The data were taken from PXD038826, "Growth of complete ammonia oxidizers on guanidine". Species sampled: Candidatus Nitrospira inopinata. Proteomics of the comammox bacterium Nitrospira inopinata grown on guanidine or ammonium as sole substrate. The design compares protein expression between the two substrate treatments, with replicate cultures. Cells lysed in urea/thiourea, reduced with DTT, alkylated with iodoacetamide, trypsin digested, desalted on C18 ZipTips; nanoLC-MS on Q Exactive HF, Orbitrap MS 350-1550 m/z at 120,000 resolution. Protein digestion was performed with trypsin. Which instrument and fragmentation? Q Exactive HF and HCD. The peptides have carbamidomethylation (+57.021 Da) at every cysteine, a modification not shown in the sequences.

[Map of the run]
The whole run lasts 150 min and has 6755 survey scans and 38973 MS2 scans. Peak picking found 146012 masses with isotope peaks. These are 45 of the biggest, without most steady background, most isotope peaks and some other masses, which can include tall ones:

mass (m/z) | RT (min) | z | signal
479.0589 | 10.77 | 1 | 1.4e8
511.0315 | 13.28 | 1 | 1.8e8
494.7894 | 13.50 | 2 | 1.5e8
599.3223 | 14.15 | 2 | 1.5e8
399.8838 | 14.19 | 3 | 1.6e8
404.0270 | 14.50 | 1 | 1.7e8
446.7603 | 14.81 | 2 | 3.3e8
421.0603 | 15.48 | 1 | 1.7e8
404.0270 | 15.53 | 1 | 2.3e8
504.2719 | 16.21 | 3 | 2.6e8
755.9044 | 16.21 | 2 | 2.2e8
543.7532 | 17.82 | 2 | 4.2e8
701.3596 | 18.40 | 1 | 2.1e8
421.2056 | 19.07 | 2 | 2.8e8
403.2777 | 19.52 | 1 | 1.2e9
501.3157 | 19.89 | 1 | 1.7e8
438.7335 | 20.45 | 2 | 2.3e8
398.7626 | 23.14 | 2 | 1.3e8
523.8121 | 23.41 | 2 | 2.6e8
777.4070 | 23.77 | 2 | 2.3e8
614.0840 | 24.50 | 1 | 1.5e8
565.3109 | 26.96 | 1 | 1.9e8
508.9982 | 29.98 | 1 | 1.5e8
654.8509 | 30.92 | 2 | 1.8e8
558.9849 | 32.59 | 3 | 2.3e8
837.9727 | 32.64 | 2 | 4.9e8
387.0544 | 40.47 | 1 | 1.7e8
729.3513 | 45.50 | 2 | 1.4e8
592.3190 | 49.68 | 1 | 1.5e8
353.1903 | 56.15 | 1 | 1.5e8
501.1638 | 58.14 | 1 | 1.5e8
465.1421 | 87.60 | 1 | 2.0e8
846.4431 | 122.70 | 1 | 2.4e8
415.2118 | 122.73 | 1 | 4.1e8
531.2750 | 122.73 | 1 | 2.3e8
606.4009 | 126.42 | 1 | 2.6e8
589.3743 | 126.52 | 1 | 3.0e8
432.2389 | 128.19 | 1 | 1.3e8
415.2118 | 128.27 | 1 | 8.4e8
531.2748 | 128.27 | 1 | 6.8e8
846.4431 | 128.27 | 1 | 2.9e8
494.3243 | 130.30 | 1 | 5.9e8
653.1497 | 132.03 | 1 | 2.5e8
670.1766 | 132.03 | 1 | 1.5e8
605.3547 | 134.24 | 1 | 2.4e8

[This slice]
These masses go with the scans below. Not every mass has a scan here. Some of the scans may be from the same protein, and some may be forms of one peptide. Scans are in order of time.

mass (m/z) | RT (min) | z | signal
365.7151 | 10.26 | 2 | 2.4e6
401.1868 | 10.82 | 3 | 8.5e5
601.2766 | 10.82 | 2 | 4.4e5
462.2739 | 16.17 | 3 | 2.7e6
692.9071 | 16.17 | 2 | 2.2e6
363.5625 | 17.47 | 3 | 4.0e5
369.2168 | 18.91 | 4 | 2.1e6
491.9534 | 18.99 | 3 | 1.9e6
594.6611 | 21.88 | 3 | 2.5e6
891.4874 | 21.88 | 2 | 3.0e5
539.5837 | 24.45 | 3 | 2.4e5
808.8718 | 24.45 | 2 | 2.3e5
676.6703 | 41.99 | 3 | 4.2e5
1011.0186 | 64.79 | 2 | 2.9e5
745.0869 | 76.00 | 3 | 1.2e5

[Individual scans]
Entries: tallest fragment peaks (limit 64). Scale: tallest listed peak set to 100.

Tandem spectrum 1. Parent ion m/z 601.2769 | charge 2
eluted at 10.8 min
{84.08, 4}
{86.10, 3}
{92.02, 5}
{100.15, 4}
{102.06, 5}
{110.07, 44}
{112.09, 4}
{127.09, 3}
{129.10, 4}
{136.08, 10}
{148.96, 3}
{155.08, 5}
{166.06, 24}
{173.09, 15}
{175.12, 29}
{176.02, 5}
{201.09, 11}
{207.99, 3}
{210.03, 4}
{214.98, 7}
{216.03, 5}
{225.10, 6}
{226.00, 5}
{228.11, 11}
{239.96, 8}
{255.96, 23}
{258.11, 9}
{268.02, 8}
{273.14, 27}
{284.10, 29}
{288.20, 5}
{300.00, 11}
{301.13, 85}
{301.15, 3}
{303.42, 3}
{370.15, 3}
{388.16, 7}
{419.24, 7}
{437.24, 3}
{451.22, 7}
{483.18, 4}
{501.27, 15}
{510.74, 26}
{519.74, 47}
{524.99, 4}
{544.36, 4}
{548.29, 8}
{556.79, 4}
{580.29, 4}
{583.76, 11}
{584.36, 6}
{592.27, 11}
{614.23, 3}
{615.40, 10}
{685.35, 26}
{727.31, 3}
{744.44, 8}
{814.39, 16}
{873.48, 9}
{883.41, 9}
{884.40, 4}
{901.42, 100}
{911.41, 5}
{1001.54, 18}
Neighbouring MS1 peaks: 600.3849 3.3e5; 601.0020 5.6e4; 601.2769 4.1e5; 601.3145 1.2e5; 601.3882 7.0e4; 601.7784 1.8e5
Peptide matches: {"YHSEHEMLR": "99%"}
From: Glycine dehydrogenase (decarboxylating) (gcvP, A0A0S4KNF6, Candidatus Nitrospira)
Peak assignments: 175.12 -> y1, 288.20 -> y2, 419.24 -> y3, 548.29 -> y4, 685.35 -> y5, 814.39 -> y6, 901.42 -> y7, 451.22 -> y7 2+, 519.74 -> y8 2+, 301.13 -> b2, 388.16 -> b3, 883.41 -> y7-H2O, 884.40 -> y7-NH3, 510.74 -> y8-H2O 2+, 370.15 -> b3-H2O, 273.14 -> a2, 592.27 -> precursor-H2O 2+, 225.10 -> internal-HS, 483.18 -> internal-SEHE, 86.10 -> Imm-L/I, 102.06 -> Imm-E, 110.07 -> Imm-H, 112.09 -> Imm-R-NH3, 136.08 -> Imm-Y

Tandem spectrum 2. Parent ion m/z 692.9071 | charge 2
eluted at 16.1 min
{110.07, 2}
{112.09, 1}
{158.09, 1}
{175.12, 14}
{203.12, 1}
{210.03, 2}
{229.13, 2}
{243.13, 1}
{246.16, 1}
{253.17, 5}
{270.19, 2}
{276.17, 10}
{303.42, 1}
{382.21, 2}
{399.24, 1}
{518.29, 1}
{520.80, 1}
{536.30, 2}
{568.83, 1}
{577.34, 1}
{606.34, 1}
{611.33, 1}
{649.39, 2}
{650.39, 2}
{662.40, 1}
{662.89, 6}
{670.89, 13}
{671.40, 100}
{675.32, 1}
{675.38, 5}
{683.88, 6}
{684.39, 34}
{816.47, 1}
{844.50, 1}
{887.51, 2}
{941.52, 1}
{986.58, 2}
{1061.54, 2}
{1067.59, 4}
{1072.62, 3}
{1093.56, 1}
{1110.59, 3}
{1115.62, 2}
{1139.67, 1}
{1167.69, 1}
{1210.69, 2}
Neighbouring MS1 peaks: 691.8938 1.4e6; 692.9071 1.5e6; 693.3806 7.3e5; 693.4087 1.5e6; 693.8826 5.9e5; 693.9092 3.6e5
Peptide matches: {"LREVASK(carb)NVVAR": "90%"}
From: Glycine dehydrogenase (decarboxylating) (gcvP, A0A0S4KNF6, Candidatus Nitrospira)
Peak assignments: 175.12 -> y1, 246.16 -> y2, 816.47 -> y7, 887.51 -> y8, 986.58 -> y9, 1115.62 -> y10, 270.19 -> b2, 399.24 -> b3, 941.52 -> b8, 520.80 -> b9 2+, 1210.69 -> b11, 158.09 -> y1-NH3, 229.13 -> y2-NH3, 253.17 -> b2-NH3, 382.21 -> b3-NH3, 684.39 -> precursor-NH3 2+, 112.09 -> Imm-R-NH3

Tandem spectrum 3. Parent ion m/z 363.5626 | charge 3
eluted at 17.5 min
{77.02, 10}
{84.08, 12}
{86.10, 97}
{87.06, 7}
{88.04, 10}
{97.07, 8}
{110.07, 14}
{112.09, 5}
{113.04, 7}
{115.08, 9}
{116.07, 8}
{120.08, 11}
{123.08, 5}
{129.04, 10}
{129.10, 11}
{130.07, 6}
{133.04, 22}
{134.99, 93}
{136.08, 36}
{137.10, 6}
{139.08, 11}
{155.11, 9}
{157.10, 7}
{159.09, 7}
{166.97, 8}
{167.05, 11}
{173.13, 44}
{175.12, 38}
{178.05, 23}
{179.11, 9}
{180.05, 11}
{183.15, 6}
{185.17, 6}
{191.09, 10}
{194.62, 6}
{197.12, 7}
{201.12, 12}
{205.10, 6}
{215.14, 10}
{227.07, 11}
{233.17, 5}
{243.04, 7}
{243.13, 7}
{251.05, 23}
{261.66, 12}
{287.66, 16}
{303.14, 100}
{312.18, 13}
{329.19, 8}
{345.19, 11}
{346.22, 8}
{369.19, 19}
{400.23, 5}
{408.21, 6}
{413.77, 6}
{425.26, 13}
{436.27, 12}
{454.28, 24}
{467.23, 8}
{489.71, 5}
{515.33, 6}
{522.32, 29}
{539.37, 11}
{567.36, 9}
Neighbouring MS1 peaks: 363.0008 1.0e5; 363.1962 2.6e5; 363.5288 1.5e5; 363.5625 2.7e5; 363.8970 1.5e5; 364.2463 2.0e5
Peptide matches: {"RPLSLPLHR": "99%"}
From: Glycine dehydrogenase (decarboxylating) (gcvP, A0A0S4KNF6, Candidatus Nitrospira)
Peak assignments: 175.12 -> y1, 312.18 -> y2, 425.26 -> y3, 522.32 -> y4, 261.66 -> y4 2+, 454.28 -> b4, 567.36 -> b5, 436.27 -> b4-H2O, 539.37 -> a5, 86.10 -> Imm-L/I, 110.07 -> Imm-H, 112.09 -> Imm-R-NH3

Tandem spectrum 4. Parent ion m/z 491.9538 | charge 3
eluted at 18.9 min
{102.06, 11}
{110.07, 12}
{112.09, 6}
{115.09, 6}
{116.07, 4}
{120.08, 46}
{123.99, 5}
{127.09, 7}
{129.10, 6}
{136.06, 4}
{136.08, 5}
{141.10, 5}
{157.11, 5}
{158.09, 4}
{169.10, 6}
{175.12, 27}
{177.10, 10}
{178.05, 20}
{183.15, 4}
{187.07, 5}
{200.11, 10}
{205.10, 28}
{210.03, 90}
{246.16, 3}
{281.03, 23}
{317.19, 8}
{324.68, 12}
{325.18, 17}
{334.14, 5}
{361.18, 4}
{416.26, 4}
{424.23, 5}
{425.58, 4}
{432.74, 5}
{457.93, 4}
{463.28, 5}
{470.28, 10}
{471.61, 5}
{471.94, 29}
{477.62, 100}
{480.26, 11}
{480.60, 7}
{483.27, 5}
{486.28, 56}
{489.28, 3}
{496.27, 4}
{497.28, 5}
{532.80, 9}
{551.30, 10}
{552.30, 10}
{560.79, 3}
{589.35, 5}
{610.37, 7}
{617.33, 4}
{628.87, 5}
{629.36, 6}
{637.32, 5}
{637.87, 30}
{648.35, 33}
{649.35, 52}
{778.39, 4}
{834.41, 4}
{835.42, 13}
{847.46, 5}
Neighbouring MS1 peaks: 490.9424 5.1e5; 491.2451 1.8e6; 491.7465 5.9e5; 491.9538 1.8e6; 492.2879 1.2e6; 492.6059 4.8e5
Peptide matches: {"(carb)-RPLSLPLHRGER": "85%"}
From: Glycine dehydrogenase (decarboxylating) (gcvP, A0A0S4KNF6, Candidatus Nitrospira)
Peak assignments: 175.12 -> y1, 361.18 -> y3, 432.74 -> y7 2+, 489.28 -> y8 2+, 532.80 -> y9 2+, 589.35 -> y10 2+, 637.87 -> y11 2+, 425.58 -> y11 3+, 200.11 -> b1, 497.28 -> b4, 610.37 -> b5, 157.11 -> y1-H2O, 158.09 -> y1-NH3, 637.32 -> y5-NH3, 847.46 -> y7-NH3, 424.23 -> y7-NH3 2+, 628.87 -> y11-H2O 2+, 629.36 -> y11-NH3 2+, 480.26 -> b4-NH3, 470.28 -> b8-H2O 2+, 486.28 -> precursor-NH3 3+, 102.06 -> Imm-E, 110.07 -> Imm-H, 112.09 -> Imm-R-NH3

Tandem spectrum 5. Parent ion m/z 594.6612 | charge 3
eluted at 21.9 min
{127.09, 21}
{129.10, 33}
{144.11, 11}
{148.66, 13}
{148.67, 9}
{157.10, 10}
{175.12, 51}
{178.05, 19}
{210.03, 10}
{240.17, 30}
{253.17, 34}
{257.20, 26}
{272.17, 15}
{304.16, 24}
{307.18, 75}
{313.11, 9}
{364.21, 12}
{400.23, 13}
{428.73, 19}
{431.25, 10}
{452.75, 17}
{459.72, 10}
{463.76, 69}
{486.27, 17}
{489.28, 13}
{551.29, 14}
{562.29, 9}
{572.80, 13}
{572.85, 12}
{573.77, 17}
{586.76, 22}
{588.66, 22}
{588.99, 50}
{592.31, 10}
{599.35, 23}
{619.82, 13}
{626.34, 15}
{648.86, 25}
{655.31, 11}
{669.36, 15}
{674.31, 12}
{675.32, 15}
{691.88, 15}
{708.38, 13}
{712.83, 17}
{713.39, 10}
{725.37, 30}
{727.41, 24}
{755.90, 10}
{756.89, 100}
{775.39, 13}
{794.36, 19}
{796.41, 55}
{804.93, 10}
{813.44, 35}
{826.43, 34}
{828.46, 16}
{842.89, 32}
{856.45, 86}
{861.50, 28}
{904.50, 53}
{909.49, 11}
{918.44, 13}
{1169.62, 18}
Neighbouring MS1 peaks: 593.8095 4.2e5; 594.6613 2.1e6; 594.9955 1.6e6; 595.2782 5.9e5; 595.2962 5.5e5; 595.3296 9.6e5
Peptide matches: {"IRSEIQEIAEGRQPR": "99%"}
From: Glycine dehydrogenase (decarboxylating) (gcvP, A0A0S4KNF6, Candidatus Nitrospira)
Peak assignments: 175.12 -> y1, 272.17 -> y2, 400.23 -> y3, 307.18 -> y5 2+, 813.44 -> y7, 463.76 -> y8 2+, 592.31 -> y10 2+, 648.86 -> y11 2+, 756.89 -> y13 2+, 486.27 -> b4, 599.35 -> b5, 727.41 -> b6, 364.21 -> b6 2+, 856.45 -> b7, 428.73 -> b7 2+, 1169.62 -> b10, 691.88 -> b12 2+, 755.90 -> b13 2+, 725.37 -> y6-NH3, 796.41 -> y7-NH3, 909.49 -> y8-NH3, 826.43 -> y14-NH3 2+, 253.17 -> b2-NH3, 127.09 -> b2-NH3 2+, 828.46 -> a7, 588.66 -> precursor-H2O 3+, 588.99 -> precursor-NH3 3+

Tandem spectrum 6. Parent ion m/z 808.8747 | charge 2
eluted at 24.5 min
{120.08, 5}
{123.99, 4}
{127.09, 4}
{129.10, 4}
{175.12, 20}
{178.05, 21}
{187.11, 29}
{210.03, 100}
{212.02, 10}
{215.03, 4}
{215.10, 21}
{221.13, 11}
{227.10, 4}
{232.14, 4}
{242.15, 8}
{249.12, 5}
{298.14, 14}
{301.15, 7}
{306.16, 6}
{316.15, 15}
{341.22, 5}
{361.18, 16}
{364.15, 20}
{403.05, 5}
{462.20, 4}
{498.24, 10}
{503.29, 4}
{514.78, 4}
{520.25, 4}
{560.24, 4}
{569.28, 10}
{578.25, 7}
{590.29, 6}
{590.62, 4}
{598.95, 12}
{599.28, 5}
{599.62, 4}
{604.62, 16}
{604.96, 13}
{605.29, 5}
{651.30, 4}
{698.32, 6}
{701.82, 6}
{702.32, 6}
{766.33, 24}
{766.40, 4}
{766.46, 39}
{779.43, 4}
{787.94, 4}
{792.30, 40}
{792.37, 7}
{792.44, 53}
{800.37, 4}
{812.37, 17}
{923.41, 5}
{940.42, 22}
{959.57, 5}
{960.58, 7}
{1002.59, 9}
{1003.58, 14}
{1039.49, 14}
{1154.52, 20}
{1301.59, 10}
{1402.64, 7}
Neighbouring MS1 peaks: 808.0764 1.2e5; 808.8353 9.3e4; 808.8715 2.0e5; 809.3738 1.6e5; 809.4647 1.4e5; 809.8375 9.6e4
Peptide matches: {"DVTFDVQNEAHGER": "99%"}
From: Malate dehydrogenase (Oxaloacetate-decarboxylating) (maeB, A0A0S4KVN0, Candidatus Nitrospira)
Peak assignments: 175.12 -> y1, 361.18 -> y3, 498.24 -> y4, 569.28 -> y5, 698.32 -> y6, 812.37 -> y7, 940.42 -> y8, 1039.49 -> y9, 520.25 -> y9 2+, 1154.52 -> y10, 1301.59 -> y11, 651.30 -> y11 2+, 1402.64 -> y12, 701.82 -> y12 2+, 215.10 -> b2, 316.15 -> b3, 578.25 -> b5, 923.41 -> y8-NH3, 462.20 -> y8-NH3 2+, 298.14 -> b3-H2O, 560.24 -> b5-H2O, 187.11 -> a2, 364.15 -> internal-TFD, 120.08 -> Imm-F, 702.32 -> y12 2+ isotope

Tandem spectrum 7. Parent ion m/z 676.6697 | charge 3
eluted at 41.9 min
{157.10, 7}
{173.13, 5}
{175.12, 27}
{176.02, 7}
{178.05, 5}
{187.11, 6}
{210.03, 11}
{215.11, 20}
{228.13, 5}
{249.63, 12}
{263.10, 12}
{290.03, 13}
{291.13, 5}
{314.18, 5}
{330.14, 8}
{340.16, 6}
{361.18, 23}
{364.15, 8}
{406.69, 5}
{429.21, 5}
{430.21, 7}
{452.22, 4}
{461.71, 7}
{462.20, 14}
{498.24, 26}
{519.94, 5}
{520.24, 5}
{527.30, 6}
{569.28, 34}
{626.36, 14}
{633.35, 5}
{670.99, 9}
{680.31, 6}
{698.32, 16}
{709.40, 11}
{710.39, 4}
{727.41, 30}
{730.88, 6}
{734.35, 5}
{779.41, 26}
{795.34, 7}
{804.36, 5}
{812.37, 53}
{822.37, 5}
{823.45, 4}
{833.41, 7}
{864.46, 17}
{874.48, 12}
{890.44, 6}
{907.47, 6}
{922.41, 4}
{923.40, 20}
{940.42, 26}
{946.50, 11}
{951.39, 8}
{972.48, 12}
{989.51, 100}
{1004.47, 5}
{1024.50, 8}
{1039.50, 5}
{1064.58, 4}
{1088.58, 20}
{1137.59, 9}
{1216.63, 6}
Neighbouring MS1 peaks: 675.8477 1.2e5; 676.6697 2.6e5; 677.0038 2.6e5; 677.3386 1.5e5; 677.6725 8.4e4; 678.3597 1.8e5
Against scan 6, this peptide measures about 411.25 Da heavier. Recurring here: that scan's y1, y3, y4, y5, y6, y7, y8 and y9. Moved by the same mass: scan 6's b2 to 626.36 (b5 here), b3 to 727.41 (b6 here), b5 to 989.51 (b8 here).
Peptide matches: {"(carb)-LVRDVTFDVQNEAHGER": "90%"}
From: Malate dehydrogenase (Oxaloacetate-decarboxylating) (maeB, A0A0S4KVN0, Candidatus Nitrospira)
Peak assignments: 175.12 -> y1, 361.18 -> y3, 498.24 -> y4, 249.63 -> y4 2+, 569.28 -> y5, 698.32 -> y6, 812.37 -> y7, 406.69 -> y7 2+, 940.42 -> y8, 1039.50 -> y9, 157.10 -> b1, 527.30 -> b4, 626.36 -> b5, 727.41 -> b6, 874.48 -> b7, 989.51 -> b8, 1088.58 -> b9, 1216.63 -> b10, 680.31 -> y6-H2O, 795.34 -> y7-NH3, 922.41 -> y8-H2O, 923.40 -> y8-NH3, 461.71 -> y8-H2O 2+, 462.20 -> y8-NH3 2+, 709.40 -> b6-H2O, 710.39 -> b6-NH3, 972.48 -> b8-NH3, 670.99 -> precursor-NH3 3+, 228.13 -> internal-VQ, 263.10 -> internal-FD, 364.15 -> internal-TFD

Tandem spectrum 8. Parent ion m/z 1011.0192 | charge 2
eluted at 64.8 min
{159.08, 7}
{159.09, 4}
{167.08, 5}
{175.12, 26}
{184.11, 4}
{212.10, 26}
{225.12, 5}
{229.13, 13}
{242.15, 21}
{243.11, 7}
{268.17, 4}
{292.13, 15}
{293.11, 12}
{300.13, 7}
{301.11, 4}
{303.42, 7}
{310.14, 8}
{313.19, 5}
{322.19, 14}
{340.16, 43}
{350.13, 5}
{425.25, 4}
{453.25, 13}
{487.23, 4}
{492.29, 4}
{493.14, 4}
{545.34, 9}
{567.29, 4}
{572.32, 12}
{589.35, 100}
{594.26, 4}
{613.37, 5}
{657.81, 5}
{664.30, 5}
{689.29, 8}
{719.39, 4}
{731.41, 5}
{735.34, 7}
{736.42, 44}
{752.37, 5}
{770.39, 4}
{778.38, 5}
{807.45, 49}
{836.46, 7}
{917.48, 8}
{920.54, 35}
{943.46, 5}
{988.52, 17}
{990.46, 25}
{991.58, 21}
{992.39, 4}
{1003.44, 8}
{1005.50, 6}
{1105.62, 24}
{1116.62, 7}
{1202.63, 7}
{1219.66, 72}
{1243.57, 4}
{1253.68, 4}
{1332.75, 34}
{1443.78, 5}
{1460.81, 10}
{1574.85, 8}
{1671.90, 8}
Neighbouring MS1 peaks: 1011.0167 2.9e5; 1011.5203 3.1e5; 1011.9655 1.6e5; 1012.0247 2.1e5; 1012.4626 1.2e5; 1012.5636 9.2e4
Peptide matches: {"SDFPNQINNALAFPGIFR": "99%"}
From: Malate dehydrogenase (Oxaloacetate-decarboxylating) (maeB, A0A0S4KVN0, Candidatus Nitrospira)
Peak assignments: 175.12 -> y1, 322.19 -> y2, 492.29 -> y4, 589.35 -> y5, 736.42 -> y6, 807.45 -> y7, 920.54 -> y8, 991.58 -> y9, 1105.62 -> y10, 1219.66 -> y11, 1332.75 -> y12, 1460.81 -> y13, 1574.85 -> y14, 1671.90 -> y15, 836.46 -> y15 2+, 350.13 -> b3, 689.29 -> b6, 572.32 -> y5-NH3, 719.39 -> y6-NH3, 1202.63 -> y11-NH3, 1443.78 -> y13-NH3, 184.11 -> internal-PN-CO, 212.10 -> internal-PN, 242.15 -> internal-QI, 243.11 -> internal-NQ, 268.17 -> internal-PGI, 300.13 -> internal-NNA, 340.16 -> internal-PNQ, 453.25 -> internal-PNQI, 487.23 -> internal-FPNQ, 567.29 -> internal-PNQIN

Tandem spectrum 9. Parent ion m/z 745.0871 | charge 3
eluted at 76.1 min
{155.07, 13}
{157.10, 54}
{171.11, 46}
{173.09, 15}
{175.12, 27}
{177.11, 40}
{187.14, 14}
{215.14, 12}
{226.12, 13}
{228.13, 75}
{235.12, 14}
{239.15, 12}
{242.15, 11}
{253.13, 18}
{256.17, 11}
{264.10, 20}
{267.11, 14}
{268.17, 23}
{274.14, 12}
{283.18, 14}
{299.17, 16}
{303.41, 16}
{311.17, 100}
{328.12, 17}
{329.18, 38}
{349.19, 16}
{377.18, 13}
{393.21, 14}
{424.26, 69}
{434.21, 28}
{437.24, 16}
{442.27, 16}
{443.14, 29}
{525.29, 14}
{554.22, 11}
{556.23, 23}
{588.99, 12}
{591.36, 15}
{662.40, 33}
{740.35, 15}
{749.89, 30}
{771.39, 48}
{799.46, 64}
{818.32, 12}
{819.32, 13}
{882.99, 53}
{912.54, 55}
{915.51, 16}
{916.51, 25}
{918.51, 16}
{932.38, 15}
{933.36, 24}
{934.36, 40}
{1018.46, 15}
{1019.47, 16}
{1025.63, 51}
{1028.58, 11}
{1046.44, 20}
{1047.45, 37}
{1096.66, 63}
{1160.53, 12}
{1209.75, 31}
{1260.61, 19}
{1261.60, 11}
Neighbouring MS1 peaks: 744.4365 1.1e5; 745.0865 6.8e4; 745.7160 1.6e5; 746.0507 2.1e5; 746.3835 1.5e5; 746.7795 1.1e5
Peptide matches: {"AVLNAPDDDLLALLHAAFVVR": "99%"}
From: Biotin synthase (bioB, A0A0S4KWE8, Candidatus Nitrospira)
Peak assignments: 175.12 -> y1, 591.36 -> y5, 662.40 -> y6, 799.46 -> y7, 912.54 -> y8, 1025.63 -> y9, 1096.66 -> y10, 1209.75 -> y11, 882.99 -> y16 2+, 918.51 -> y17 2+, 171.11 -> b2, 299.17 -> internal-LNA, 328.12 -> internal-PDD, 443.14 -> internal-PDDD, 556.23 -> internal-PDDDL

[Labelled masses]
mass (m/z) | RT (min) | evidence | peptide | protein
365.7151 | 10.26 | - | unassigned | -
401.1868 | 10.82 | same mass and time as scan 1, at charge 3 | YHSEHEMLR | gcvP
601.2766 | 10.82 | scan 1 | YHSEHEMLR | gcvP
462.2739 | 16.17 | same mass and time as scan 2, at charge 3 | LREVASK(carb)NVVAR | gcvP
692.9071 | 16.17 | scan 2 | LREVASK(carb)NVVAR | gcvP
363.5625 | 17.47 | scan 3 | RPLSLPLHR | gcvP
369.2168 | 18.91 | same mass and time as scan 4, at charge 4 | (carb)-RPLSLPLHRGER | gcvP
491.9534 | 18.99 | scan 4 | (carb)-RPLSLPLHRGER | gcvP
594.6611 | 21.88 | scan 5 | IRSEIQEIAEGRQPR | gcvP
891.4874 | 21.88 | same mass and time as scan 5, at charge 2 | IRSEIQEIAEGRQPR | gcvP
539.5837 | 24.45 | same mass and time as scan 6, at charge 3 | DVTFDVQNEAHGER | maeB
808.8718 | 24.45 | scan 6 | DVTFDVQNEAHGER | maeB
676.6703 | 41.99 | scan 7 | (carb)-LVRDVTFDVQNEAHGER | maeB
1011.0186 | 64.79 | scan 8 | SDFPNQINNALAFPGIFR | maeB
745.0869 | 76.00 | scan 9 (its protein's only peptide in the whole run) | AVLNAPDDDLLALLHAAFVVR | bioB (rests on one peptide)

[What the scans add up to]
- Scans 1, 2, 3, 4 and 5: 5 peptides of Glycine dehydrogenase (decarboxylating) (gcvP, A0A0S4KNF6, Candidatus Nitrospira). These scans cover residues 53-64, 70-81, 483-491 and 878-892 of its 961 residues.
- Scans 6, 7 and 8: 3 peptides of Malate dehydrogenase (Oxaloacetate-decarboxylating) (maeB, A0A0S4KVN0, Candidatus Nitrospira). These scans cover residues 52-68 and 387-404 of its 482 residues.